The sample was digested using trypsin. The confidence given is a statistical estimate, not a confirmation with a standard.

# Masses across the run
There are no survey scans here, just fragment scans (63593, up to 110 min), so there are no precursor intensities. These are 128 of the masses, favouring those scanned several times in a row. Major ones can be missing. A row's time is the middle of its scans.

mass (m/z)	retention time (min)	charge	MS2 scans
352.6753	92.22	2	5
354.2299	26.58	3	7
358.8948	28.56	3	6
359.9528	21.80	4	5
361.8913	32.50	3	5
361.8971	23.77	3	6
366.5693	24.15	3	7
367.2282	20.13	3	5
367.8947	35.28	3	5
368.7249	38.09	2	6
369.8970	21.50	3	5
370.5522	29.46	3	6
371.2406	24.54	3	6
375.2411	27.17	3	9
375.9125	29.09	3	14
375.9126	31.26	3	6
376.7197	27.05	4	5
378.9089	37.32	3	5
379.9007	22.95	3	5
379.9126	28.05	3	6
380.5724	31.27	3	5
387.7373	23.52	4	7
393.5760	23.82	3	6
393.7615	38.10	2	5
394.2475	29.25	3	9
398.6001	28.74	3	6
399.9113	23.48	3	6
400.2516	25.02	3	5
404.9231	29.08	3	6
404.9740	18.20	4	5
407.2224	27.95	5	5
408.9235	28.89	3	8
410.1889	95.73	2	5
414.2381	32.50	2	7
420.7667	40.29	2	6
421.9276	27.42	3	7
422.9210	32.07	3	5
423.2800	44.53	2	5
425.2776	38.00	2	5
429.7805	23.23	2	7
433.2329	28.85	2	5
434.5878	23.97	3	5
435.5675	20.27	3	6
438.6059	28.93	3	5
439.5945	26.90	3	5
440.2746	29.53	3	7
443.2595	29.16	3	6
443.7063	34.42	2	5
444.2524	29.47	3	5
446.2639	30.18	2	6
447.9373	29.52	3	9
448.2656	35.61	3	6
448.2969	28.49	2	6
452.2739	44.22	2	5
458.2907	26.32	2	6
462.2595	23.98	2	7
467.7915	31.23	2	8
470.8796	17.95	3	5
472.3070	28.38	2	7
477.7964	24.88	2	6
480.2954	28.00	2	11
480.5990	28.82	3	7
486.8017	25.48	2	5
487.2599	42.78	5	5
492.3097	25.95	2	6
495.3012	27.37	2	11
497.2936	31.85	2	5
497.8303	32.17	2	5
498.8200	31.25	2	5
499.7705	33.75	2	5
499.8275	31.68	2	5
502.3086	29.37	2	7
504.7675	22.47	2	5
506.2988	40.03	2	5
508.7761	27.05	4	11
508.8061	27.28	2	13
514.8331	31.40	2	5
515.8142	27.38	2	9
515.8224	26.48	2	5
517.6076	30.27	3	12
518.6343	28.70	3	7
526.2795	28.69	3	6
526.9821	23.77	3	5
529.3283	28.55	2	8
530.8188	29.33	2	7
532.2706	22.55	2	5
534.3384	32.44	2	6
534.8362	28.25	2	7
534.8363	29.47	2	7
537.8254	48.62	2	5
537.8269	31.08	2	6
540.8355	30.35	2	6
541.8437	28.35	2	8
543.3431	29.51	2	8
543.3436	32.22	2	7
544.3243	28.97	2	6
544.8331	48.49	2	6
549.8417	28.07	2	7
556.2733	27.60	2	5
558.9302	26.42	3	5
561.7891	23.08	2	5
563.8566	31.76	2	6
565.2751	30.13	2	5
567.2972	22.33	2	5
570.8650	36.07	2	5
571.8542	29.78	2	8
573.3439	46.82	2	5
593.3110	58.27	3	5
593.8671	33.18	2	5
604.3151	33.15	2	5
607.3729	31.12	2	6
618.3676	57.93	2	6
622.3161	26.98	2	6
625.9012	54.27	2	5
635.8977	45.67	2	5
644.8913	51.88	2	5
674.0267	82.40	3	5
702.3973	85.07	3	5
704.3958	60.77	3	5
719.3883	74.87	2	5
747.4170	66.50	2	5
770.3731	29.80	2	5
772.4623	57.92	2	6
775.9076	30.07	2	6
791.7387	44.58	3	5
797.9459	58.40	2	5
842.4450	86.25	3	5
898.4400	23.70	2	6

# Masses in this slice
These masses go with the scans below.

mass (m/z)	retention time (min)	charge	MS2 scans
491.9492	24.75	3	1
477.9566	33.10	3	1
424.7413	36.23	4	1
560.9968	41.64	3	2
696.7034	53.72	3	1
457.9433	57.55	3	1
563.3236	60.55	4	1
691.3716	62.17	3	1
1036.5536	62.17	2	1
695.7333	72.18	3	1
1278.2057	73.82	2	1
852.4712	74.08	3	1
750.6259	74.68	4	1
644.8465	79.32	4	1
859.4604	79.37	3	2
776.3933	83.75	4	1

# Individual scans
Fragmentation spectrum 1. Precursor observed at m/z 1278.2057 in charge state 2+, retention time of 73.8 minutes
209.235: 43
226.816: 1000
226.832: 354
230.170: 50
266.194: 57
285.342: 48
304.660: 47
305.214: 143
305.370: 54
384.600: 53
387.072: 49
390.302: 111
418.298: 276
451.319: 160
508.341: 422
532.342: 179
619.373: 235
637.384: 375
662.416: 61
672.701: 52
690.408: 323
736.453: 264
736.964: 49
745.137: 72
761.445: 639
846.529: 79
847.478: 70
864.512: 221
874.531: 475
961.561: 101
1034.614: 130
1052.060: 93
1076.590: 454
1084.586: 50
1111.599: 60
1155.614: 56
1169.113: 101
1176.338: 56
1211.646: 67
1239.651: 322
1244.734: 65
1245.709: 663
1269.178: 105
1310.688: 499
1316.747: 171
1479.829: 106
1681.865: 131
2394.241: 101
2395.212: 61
Best hit: [TMTpro]-LNSAAISDYAPNGLQVEGK[TMTpro]
Confidence: 99%
Other possibilities: none close
Matched peaks:
| m/z | ion |
|---|---|
| 305.214 | tag ion |
| 390.302 | a1 |
| 418.298 | b1 |
| 451.319 | y1 |
| 508.341 | y2 |
| 532.342 | b2 |
| 619.373 | b3 |
| 637.384 | y3 |
| 662.416 | a4 |
| 690.408 | b4 |
| 736.453 | y4 |
| 761.445 | b5 |
| 847.478 | y5-NH3 |
| 864.512 | y5 |
| 874.531 | b6 |
| 961.561 | b7 |
| 1034.614 | y7 |
| 1076.590 | b8 |
| 1239.651 | b9 |
| 1245.709 | y9 |
| 1310.688 | b10 |
| 1316.747 | y10 |
| 1681.865 | y13 |

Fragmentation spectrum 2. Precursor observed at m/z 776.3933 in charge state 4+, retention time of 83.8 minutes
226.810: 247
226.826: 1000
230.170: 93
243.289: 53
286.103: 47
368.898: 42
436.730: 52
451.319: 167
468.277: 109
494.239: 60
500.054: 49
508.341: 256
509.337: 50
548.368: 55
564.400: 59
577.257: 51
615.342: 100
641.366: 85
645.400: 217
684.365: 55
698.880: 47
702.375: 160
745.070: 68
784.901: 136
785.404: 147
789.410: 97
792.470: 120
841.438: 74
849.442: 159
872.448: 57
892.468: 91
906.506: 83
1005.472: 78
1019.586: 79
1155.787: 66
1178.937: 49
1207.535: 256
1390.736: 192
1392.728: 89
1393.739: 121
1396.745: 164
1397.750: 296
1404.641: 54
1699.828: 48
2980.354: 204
Best hit: [TMTpro]-YFSSTDSDITLGDDYVLNFHGK[TMTpro]
Confidence: 99%
Other possibilities: none close
Matched peaks:
| m/z | ion |
|---|---|
| 451.319 | y1 |
| 468.277 | b1 |
| 508.341 | y2 |
| 615.342 | b2 |
| 641.366 | y8++ |
| 645.400 | y3 |
| 684.365 | b3-H2O |
| 698.880 | y9++ |
| 702.375 | b3 |
| 784.901 | y11++ |
| 785.404 | y11++ isotope |
| 789.410 | b4 |
| 792.470 | y4 |
| 841.438 | y12++ |
| 872.448 | b5-H2O |
| 906.506 | y5 |
| 1005.472 | b6 |
| 1019.586 | y6 |
| 1207.535 | b8 |
| 1396.745 | y9 |

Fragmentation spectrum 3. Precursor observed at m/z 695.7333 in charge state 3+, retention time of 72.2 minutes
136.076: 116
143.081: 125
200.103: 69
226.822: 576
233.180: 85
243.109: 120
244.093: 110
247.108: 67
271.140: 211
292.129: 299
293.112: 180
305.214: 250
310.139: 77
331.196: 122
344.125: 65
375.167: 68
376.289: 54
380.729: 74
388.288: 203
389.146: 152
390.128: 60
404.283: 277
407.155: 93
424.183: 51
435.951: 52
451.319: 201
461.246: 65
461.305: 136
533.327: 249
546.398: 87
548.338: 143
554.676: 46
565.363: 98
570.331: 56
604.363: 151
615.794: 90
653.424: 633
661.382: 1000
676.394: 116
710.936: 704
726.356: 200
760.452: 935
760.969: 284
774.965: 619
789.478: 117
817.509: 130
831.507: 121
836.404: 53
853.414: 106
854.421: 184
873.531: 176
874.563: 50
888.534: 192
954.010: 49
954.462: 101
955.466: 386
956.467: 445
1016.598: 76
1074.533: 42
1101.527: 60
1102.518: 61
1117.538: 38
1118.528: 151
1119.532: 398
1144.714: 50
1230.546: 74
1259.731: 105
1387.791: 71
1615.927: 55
Best hit: [TMTpro]-VEAGVIK[TMTpro]DQLNQY
Confidence: 99%
Other possibilities: none close
Matched peaks:
| m/z | ion |
|---|---|
| 136.076 | Y immonium |
| 243.109 | int(NQ) |
| 244.093 | int(DQ) |
| 292.129 | y2-H2O |
| 293.112 | y2-NH3 |
| 305.214 | tag ion |
| 310.139 | y2 |
| 376.289 | a1 |
| 404.283 | b1 |
| 407.155 | y3-NH3 |
| 424.183 | y3 |
| 533.327 | b2 |
| 548.338 | int(K[TMTpro]D) |
| 604.363 | b3 |
| 653.424 | b7++ |
| 661.382 | b4 |
| 676.394 | int(K[TMTpro]DQ) |
| 710.936 | b8++ |
| 760.452 | b5 |
| 774.965 | b9++ |
| 789.478 | int(IK[TMTpro]DQ) |
| 831.507 | b10++ |
| 873.531 | b6 |
| 888.534 | b11++ |

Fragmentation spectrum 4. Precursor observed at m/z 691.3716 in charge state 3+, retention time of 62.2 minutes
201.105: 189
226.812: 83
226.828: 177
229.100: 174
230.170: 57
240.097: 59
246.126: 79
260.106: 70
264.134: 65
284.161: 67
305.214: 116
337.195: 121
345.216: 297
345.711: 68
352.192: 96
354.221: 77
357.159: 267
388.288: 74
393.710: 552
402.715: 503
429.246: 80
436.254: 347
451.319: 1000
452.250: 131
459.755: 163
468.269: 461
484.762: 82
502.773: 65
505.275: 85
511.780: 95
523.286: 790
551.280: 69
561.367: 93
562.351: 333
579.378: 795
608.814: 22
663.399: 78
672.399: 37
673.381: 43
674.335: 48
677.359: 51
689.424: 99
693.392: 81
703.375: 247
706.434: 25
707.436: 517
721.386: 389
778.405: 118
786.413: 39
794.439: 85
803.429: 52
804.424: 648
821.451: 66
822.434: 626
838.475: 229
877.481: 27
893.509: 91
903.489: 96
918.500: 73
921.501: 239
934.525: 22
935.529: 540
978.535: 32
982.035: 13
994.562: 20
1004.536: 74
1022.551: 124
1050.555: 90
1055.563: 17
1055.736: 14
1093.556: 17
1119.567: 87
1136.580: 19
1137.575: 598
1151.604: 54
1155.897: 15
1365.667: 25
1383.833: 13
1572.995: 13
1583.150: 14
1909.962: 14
Best hit: [TMTpro]-MSPTTVTDPMQQK[TMTpro]
Confidence: 99%
Other possibilities: none close
Matched peaks:
| m/z | ion |
|---|---|
| 201.105 | int(PM-CO) |
| 229.100 | int(PM) |
| 260.106 | int(MQ) |
| 305.214 | tag ion |
| 345.711 | y3-NH3++ |
| 354.221 | y3++ |
| 357.159 | int(PMQ) |
| 436.254 | b1 |
| 451.319 | y1 |
| 459.755 | y5-NH3++ |
| 468.269 | y5++ |
| 505.275 | b2-H2O |
| 523.286 | b2 |
| 561.367 | y2-H2O |
| 562.351 | y2-NH3 |
| 579.378 | y2 |
| 689.424 | y3-H2O |
| 693.392 | a4 |
| 703.375 | b4-H2O |
| 707.436 | y3 |
| 721.386 | b4 |
| 794.439 | a5 |
| 804.424 | b5-H2O |
| 821.451 | y4-NH3 |
| 822.434 | b5 |
| 838.475 | y4 |
| 893.509 | a6 |
| 903.489 | b6-H2O |
| 918.500 | y5-NH3 |
| 921.501 | b6 |
| 935.529 | y5 |
| 1004.536 | b7-H2O |
| 1022.551 | b7 |
| 1050.555 | y6 |
| 1119.567 | b8-H2O |
| 1137.575 | b8 |
| 1151.604 | y7 |
| 1365.667 | b10 |

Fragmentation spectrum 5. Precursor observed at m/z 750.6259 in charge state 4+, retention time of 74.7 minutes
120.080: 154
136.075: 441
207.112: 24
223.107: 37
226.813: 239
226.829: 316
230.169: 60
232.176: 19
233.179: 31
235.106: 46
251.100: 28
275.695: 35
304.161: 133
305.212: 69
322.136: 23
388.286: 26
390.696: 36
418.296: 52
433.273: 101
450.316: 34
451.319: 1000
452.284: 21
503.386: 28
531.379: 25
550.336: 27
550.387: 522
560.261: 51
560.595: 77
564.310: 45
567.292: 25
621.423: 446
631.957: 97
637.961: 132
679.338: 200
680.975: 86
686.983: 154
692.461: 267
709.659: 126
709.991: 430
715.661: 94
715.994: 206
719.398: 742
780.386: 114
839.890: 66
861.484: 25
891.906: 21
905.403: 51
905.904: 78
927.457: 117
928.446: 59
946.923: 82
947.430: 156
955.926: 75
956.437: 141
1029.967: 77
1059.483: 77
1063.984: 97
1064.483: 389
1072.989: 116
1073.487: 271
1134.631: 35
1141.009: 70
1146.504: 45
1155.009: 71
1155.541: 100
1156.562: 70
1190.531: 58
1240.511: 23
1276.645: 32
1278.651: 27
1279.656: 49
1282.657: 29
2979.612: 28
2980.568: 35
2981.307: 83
Best hit: [TMTpro]-QMDTFIDHDRDMTFSYAAVK[TMTpro]
Confidence: 99%
Other possibilities: none close
Matched peaks:
| m/z | ion |
|---|---|
| 120.080 | F immonium |
| 136.075 | Y immonium |
| 207.112 | int(FS-CO) |
| 223.107 | int(SY-CO) |
| 235.106 | int(FS) |
| 251.100 | int(SY) |
| 275.695 | y2++ |
| 305.212 | tag ion |
| 322.136 | int(SYA) |
| 433.273 | b1 |
| 451.319 | y1 |
| 550.387 | y2 |
| 560.261 | b11+++ |
| 560.595 | b11+++ isotope |
| 564.310 | b2 |
| 621.423 | y3 |
| 679.338 | b3 |
| 692.461 | y4 |
| 715.661 | b15+++ |
| 715.994 | b15+++ isotope |
| 780.386 | b4 |
| 839.890 | b11++ |
| 905.403 | b12++ |
| 905.904 | b12++ isotope |
| 927.457 | b5 |
| 946.923 | b13-H2O++ |
| 947.430 | b13-NH3++ |
| 955.926 | b13++ |
| 1063.984 | b15-H2O++ |
| 1064.483 | b15-NH3++ |
| 1072.989 | b15++ |
| 1073.487 | b15++ isotope |

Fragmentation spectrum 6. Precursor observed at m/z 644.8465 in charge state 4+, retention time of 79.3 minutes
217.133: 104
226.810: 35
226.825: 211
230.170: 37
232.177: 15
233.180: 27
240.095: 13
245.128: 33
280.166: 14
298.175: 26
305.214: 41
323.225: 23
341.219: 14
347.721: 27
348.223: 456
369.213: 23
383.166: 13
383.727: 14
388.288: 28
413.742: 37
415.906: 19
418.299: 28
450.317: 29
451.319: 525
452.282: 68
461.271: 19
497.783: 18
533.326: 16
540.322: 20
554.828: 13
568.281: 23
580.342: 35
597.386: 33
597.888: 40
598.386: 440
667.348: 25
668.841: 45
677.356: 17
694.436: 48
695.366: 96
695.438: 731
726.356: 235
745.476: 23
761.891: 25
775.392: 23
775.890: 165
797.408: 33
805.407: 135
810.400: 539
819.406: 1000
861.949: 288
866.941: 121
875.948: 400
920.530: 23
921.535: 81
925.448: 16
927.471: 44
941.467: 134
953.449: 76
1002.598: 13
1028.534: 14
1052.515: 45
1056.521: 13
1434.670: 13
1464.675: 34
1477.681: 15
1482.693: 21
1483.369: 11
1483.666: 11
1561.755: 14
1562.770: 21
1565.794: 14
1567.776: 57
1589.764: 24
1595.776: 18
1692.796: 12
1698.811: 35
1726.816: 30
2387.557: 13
Best hit: [TMTpro]-FQDEEVQRDVSIMPFK[TMTpro]
Confidence: 99%
Other possibilities: none close
Matched peaks:
| m/z | ion |
|---|---|
| 217.133 | int(PF-CO) |
| 245.128 | int(PF) |
| 305.214 | tag ion |
| 348.223 | y3++ |
| 413.742 | y4++ |
| 451.319 | y1 |
| 452.282 | b1 |
| 580.342 | b2 |
| 598.386 | y2 |
| 668.841 | b8++ |
| 677.356 | b3-H2O |
| 695.366 | b3 |
| 695.438 | y3 |
| 726.356 | b9++ |
| 775.890 | b10++ |
| 810.400 | b11-H2O++ |
| 819.406 | b11++ |
| 866.941 | b12-H2O++ |
| 875.948 | b12++ |
| 941.467 | b13++ |
| 953.449 | b5 |
| 1052.515 | b6 |
| 1434.670 | b9-NH3 |

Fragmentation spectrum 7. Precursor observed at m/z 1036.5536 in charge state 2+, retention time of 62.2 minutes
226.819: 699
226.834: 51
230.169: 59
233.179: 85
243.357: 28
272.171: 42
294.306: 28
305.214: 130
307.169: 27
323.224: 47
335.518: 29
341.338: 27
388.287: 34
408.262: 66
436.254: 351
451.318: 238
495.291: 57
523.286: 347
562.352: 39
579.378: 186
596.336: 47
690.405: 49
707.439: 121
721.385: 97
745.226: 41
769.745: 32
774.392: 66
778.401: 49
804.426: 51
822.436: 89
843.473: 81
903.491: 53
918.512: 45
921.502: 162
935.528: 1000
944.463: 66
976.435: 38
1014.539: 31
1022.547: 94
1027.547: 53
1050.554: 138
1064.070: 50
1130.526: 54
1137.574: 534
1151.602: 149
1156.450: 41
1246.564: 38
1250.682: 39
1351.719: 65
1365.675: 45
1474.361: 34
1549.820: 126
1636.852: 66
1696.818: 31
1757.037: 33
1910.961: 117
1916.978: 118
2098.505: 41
Same neutral mass as scan 4, at another charge and at about the same time. The peaks in common include scan 4's b8, b10, y1, y2, y3, y5, y6 and y7.
Best hit: [TMTpro]-MSPTTVTDPMQQK[TMTpro]
Confidence: 99%
Other possibilities: none close
Matched peaks:
| m/z | ion |
|---|---|
| 305.214 | tag ion |
| 408.262 | a1 |
| 436.254 | b1 |
| 451.318 | y1 |
| 495.291 | a2 |
| 523.286 | b2 |
| 562.352 | y2-NH3 |
| 579.378 | y2 |
| 690.405 | y3-NH3 |
| 707.439 | y3 |
| 721.385 | b4 |
| 804.426 | b5-H2O |
| 822.436 | b5 |
| 903.491 | b6-H2O |
| 921.502 | b6 |
| 935.528 | y5 |
| 1022.547 | b7 |
| 1027.547 | prec-H2O++ |
| 1050.554 | y6 |
| 1137.574 | b8 |
| 1151.602 | y7 |
| 1250.682 | y8 |
| 1351.719 | y9 |
| 1365.675 | b10 |
| 1549.820 | y11 |
| 1636.852 | y12 |

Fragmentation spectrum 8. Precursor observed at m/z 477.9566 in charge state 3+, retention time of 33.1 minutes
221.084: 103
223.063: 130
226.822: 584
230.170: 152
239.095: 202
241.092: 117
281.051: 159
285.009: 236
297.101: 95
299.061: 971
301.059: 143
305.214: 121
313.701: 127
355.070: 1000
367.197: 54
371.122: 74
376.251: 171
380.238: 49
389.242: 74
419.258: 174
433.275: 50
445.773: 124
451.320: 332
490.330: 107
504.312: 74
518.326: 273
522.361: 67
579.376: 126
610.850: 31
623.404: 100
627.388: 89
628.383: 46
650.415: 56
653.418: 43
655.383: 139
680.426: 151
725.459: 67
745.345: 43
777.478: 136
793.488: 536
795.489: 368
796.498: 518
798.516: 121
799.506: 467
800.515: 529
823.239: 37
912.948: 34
Best hit: [TMTpro]-NVHPGTAK[TMTpro]
Confidence: 99%
Other possibilities: none close
Matched peaks:
| m/z | ion |
|---|---|
| 305.214 | tag ion |
| 380.238 | y5-H2O++ |
| 389.242 | y5++ |
| 419.258 | b1 |
| 451.320 | y1 |
| 490.330 | a2 |
| 518.326 | b2 |
| 522.361 | y2 |
| 623.404 | y3 |
| 627.388 | a3 |
| 655.383 | b3 |
| 680.426 | y4 |
| 777.478 | y5 |

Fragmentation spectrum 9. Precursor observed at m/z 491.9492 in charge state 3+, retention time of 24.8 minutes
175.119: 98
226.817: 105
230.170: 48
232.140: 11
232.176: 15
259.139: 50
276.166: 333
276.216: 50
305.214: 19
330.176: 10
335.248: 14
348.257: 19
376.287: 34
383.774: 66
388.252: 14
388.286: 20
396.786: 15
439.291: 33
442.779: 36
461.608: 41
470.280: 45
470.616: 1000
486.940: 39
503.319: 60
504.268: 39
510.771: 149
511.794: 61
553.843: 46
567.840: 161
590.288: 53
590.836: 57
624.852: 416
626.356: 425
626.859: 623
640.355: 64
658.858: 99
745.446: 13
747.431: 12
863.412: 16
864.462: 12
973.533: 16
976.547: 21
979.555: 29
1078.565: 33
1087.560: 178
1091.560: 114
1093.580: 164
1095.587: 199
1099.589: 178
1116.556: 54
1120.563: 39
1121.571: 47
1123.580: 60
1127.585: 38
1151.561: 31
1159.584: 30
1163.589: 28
Best hit: [TMTpro]-M[Oxidation]K[TMTpro]GQETR
Confidence: 90%
Other possibilities: none close
Matched peaks:
| m/z | ion |
|---|---|
| 175.119 | y1 |
| 259.139 | y2-NH3 |
| 276.166 | y2 |
| 305.214 | tag ion |
| 442.779 | b2++ |
| 470.616 | prec-CH4SO+++ |
| 511.794 | y6++ |
| 590.288 | y5 |
| 590.836 | b5-H2O++ |

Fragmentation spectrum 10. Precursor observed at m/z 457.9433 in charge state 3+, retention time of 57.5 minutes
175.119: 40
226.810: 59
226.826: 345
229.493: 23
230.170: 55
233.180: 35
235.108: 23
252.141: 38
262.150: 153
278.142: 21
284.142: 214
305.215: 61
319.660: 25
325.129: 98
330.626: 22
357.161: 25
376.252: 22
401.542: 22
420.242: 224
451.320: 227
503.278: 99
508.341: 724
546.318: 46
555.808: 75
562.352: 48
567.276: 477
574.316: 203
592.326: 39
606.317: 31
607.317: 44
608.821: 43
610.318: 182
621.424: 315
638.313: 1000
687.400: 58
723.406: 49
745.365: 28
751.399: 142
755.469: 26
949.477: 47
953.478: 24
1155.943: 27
Best hit: [TMTpro]-DM[Oxidation]ALLGK[TMTpro]
Confidence: 99%
Other possibilities: none close
Matched peaks:
| m/z | ion |
|---|---|
| 305.215 | tag ion |
| 420.242 | b1 |
| 451.320 | y1 |
| 503.278 | b2-CH4SO |
| 508.341 | y2 |
| 567.276 | b2 |
| 574.316 | b3-CH4SO |
| 610.318 | a3 |
| 621.424 | y3 |
| 638.313 | b3 |
| 687.400 | b4-CH4SO |
| 723.406 | a4 |
| 751.399 | b4 |

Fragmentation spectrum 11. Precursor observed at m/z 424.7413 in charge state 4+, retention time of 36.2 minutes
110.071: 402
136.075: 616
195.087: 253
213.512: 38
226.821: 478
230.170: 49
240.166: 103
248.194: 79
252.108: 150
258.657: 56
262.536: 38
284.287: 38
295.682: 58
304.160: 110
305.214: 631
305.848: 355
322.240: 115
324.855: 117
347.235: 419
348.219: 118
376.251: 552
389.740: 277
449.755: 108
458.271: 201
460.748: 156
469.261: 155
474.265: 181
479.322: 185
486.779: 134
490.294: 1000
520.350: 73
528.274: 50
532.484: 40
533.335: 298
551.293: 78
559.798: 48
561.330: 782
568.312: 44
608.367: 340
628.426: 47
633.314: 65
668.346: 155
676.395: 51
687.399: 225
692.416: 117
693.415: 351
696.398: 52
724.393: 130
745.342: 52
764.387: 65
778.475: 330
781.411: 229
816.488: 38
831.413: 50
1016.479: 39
Best hit: [TMTpro]-ANAYGRGLLETAR
Confidence: 75%
Other possibilities: none close
Matched peaks:
| m/z | ion |
|---|---|
| 136.075 | Y immonium |
| 305.214 | tag ion |
| 305.848 | y8+++ |
| 324.855 | y9+++ |
| 376.251 | b1 |
| 449.755 | y8-NH3++ |
| 458.271 | y8++ |
| 460.748 | b6-NH3++ |
| 469.261 | b6++ |
| 486.779 | y9++ |
| 490.294 | b2 |
| 533.335 | a3 |
| 559.798 | y10-NH3++ |
| 561.330 | b3 |
| 568.312 | y10++ |
| 696.398 | a4 |
| 724.393 | b4 |
| 764.387 | b5-NH3 |
| 781.411 | b5 |

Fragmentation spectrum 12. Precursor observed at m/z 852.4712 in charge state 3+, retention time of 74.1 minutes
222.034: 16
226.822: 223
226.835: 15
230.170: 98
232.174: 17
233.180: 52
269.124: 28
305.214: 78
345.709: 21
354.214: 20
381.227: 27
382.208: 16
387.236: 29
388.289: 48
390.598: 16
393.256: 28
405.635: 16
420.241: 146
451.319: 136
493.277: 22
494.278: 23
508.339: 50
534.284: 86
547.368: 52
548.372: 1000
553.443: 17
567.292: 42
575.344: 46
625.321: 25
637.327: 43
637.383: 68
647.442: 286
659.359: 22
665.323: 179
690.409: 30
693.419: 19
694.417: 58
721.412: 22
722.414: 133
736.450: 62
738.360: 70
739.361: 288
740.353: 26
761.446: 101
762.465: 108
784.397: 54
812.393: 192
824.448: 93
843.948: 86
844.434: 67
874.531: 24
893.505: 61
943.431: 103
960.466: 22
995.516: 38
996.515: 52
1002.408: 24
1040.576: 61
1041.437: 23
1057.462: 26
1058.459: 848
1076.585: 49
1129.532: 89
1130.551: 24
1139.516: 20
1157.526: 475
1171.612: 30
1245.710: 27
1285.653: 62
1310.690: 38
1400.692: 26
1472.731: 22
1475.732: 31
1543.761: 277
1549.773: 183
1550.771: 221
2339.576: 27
Same neutral mass as scan 1, in a different charge state and at about the same time. The peaks in common include that scan's b6, b8, b10, y1, y2, y3, y4 and y9.
Best hit: [TMTpro]-LNSAAISDYAPNGLQVEGK[TMTpro]
Confidence: 90%
Other possibilities: none close
Matched peaks:
| m/z | ion |
|---|---|
| 305.214 | tag ion |
| 451.319 | y1 |
| 508.339 | y2 |
| 637.383 | y3 |
| 690.409 | b4 |
| 736.450 | y4 |
| 761.446 | b5 |
| 874.531 | b6 |
| 1076.585 | b8 |
| 1245.710 | y9 |
| 1310.690 | b10 |
Another precursor seems to contribute: [TMTpro]-DNMFMDVPK[TMTpro], 2+, precursor 852.95. Ions: b2 534.284, y2 548.372, y3 647.442, b3 665.323, y4 762.465, b4 812.393, y5 893.505, b5 943.431, y6 1040.576, b6 1058.459, b7 1157.526, y7 1171.612, y8 1285.653

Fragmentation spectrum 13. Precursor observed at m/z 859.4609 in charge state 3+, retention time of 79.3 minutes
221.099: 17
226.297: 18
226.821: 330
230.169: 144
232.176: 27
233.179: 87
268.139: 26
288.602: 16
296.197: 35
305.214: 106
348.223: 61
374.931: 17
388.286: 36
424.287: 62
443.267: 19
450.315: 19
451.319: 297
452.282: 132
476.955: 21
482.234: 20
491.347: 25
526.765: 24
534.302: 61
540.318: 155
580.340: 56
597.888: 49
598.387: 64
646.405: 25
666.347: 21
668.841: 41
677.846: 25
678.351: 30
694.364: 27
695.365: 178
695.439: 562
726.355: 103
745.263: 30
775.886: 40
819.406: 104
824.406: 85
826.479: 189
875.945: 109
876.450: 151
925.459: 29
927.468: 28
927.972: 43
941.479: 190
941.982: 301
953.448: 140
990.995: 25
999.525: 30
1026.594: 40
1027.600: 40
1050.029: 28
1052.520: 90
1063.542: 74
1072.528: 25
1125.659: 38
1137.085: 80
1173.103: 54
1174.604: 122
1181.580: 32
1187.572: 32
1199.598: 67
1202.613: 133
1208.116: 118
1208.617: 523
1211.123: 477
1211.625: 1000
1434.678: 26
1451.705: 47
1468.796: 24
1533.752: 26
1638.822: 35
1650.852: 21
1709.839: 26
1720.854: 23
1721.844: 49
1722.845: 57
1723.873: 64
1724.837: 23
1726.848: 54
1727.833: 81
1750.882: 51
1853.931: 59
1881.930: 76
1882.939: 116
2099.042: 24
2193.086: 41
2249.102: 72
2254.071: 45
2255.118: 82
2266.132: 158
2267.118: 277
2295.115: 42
Same neutral mass as scan 6, at another charge and at about the same time. Recurring here: scan 6's b9++, b10++, b11++, b12++, y1, y2, y3 and y3++.
Best hit: [TMTpro]-FQDEEVQRDVSIMPFK[TMTpro]
Confidence: 99%
Other possibilities: none close
Matched peaks:
| m/z | ion |
|---|---|
| 305.214 | tag ion |
| 348.223 | y3++ |
| 424.287 | a1 |
| 451.319 | y1 |
| 452.282 | b1 |
| 580.340 | b2 |
| 598.387 | y2 |
| 666.347 | y14+++ |
| 668.841 | b8++ |
| 695.365 | b3 |
| 695.439 | y3 |
| 726.355 | b9++ |
| 775.886 | b10++ |
| 819.406 | b11++ |
| 824.406 | b4 |
| 826.479 | y4 |
| 875.945 | b12++ |
| 876.450 | b12++ isotope |
| 925.459 | a5 |
| 953.448 | b5 |
| 1026.594 | y6 |
| 1027.600 | y6 isotope |
| 1052.520 | b6 |
| 1125.659 | y7 |
| 1434.678 | b9-NH3 |
| 1451.705 | b9 |
| 1533.752 | b10-NH3 |
| 1750.882 | b12 |
| 1853.931 | a13 |
| 1881.930 | b13 |
| 1882.939 | b13 isotope |

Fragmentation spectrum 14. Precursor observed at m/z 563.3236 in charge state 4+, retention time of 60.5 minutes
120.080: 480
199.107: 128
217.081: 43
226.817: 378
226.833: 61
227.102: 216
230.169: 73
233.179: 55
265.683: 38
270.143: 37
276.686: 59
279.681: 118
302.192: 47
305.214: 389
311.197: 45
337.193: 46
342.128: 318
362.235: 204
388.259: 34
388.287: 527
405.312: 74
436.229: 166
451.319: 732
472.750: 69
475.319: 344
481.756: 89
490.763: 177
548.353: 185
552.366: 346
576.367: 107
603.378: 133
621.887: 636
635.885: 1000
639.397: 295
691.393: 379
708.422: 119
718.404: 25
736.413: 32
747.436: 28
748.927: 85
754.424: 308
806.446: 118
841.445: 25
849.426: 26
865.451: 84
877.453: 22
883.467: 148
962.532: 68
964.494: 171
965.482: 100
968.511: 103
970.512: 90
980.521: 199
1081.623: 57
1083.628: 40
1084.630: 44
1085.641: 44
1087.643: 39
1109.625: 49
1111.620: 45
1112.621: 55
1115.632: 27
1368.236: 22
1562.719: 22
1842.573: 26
Best hit: [TMTpro]-GLTDK[TMTpro]FPEDSTK[TMTpro]
Confidence: 99%
Other possibilities: none close
Matched peaks:
| m/z | ion |
|---|---|
| 120.080 | F immonium |
| 199.107 | int(PE-CO) |
| 217.081 | int(TD) |
| 227.102 | int(PE) |
| 276.686 | y2++ |
| 305.214 | tag ion |
| 311.197 | y3-H2O++ |
| 342.128 | int(PED) |
| 362.235 | b1 |
| 451.319 | y1 |
| 475.319 | b2 |
| 481.756 | y6-H2O++ |
| 490.763 | y6++ |
| 552.366 | y2 |
| 576.367 | b3 |
| 635.885 | b6++ |
| 639.397 | y3 |
| 691.393 | b4 |
| 736.413 | y4-H2O |
| 748.927 | b8++ |
| 754.424 | y4 |
| 806.446 | b9++ |
| 841.445 | b10-NH3++ |
| 865.451 | y5-H2O |
| 883.467 | y5 |
| 980.521 | y6 |

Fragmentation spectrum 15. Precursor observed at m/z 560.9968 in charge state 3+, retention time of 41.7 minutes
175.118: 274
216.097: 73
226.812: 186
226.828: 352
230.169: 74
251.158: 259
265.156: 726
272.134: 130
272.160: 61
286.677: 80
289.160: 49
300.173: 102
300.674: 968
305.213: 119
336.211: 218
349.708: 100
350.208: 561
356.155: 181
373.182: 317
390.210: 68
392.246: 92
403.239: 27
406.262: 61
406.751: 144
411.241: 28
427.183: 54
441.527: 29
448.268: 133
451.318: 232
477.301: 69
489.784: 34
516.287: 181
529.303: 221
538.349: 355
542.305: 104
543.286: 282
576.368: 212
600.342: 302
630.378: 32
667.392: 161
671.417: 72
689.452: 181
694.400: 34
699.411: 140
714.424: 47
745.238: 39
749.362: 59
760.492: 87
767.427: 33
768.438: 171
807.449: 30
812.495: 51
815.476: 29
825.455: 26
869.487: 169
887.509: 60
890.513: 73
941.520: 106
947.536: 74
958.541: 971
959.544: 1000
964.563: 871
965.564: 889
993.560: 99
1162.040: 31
Best hit: [TMTpro]-SHAVLTTESK[TMTpro]
Confidence: 99%
Other possibilities: none close
Matched peaks:
| m/z | ion |
|---|---|
| 265.156 | b2++ |
| 300.674 | b3++ |
| 305.213 | tag ion |
| 350.208 | b4++ |
| 392.246 | b1 |
| 406.751 | b5++ |
| 448.268 | b6-H2O++ |
| 451.318 | y1 |
| 529.303 | b2 |
| 538.349 | y2 |
| 600.342 | b3 |
| 667.392 | y3 |
| 671.417 | a4 |
| 699.411 | b4 |
| 768.438 | y4 |
| 812.495 | b5 |
| 869.487 | y5 |
| 964.563 | y6-H2O |
| 965.564 | y6-H2O isotope |

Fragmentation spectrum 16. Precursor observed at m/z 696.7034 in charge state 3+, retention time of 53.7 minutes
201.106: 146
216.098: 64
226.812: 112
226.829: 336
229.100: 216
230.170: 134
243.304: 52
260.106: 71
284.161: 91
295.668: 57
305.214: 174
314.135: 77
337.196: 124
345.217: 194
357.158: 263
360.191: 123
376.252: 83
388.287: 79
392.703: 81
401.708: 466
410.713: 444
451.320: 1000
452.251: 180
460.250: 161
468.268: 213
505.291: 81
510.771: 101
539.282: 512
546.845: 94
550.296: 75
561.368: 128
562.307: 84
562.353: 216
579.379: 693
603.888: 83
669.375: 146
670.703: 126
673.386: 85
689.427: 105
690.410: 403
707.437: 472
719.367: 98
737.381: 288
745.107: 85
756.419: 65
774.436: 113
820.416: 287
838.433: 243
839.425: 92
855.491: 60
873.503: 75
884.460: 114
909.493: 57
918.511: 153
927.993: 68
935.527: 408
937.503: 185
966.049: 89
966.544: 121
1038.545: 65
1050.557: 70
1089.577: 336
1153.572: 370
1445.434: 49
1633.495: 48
Compared with scan 4, this peptide measures about 16.00 Da heavier. The peaks in common include scan 4's y1, y2, y3, y5, y5++ and y6. Shifted by that mass: that scan's b1 to 452.251, b2 to 539.282, b4 to 737.381, b5 to 838.433, b6 to 937.503.
Best hit: [TMTpro]-M[Oxidation]SPTTVTDPMQQK[TMTpro]
Confidence: 99%
Other possibilities: none close
Matched peaks:
| m/z | ion |
|---|---|
| 201.106 | int(PM-CO) |
| 229.100 | int(PM) |
| 260.106 | int(MQ) |
| 305.214 | tag ion |
| 314.135 | int(TDP) |
| 357.158 | int(PMQ) |
| 451.320 | y1 |
| 452.251 | b1 |
| 468.268 | y5++ |
| 539.282 | b2 |
| 561.368 | y2-H2O |
| 562.353 | y2-NH3 |
| 579.379 | y2 |
| 673.386 | b4-CH4SO |
| 689.427 | y3-H2O |
| 690.410 | y3-NH3 |
| 707.437 | y3 |
| 719.367 | b4-H2O |
| 737.381 | b4 |
| 774.436 | b5-CH4SO |
| 820.416 | b5-H2O |
| 838.433 | b5 |
| 873.503 | b6-CH4SO |
| 918.511 | y5-NH3 |
| 935.527 | y5 |
| 937.503 | b6 |
| 1038.545 | b7 |
| 1050.557 | y6 |
| 1089.577 | b8-CH4SO |
| 1153.572 | b8 |

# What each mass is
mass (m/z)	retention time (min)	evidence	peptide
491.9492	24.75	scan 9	[TMTpro]-M[Oxidation]K[TMTpro]GQETR
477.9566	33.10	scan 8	[TMTpro]-NVHPGTAK[TMTpro]
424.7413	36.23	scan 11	[TMTpro]-ANAYGRGLLETAR (uncertain)
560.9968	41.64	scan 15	[TMTpro]-SHAVLTTESK[TMTpro]
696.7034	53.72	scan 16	[TMTpro]-M[Oxidation]SPTTVTDPMQQK[TMTpro]
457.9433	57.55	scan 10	[TMTpro]-DM[Oxidation]ALLGK[TMTpro]
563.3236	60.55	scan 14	[TMTpro]-GLTDK[TMTpro]FPEDSTK[TMTpro]
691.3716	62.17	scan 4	[TMTpro]-MSPTTVTDPMQQK[TMTpro]
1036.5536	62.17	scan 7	[TMTpro]-MSPTTVTDPMQQK[TMTpro]
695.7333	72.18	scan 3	[TMTpro]-VEAGVIK[TMTpro]DQLNQY
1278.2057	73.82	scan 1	[TMTpro]-LNSAAISDYAPNGLQVEGK[TMTpro]
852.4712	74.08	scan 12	[TMTpro]-LNSAAISDYAPNGLQVEGK[TMTpro]
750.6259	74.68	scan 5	[TMTpro]-QMDTFIDHDRDMTFSYAAVK[TMTpro]
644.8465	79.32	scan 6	[TMTpro]-FQDEEVQRDVSIMPFK[TMTpro]
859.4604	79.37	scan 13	[TMTpro]-FQDEEVQRDVSIMPFK[TMTpro]
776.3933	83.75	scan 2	[TMTpro]-YFSSTDSDITLGDDYVLNFHGK[TMTpro]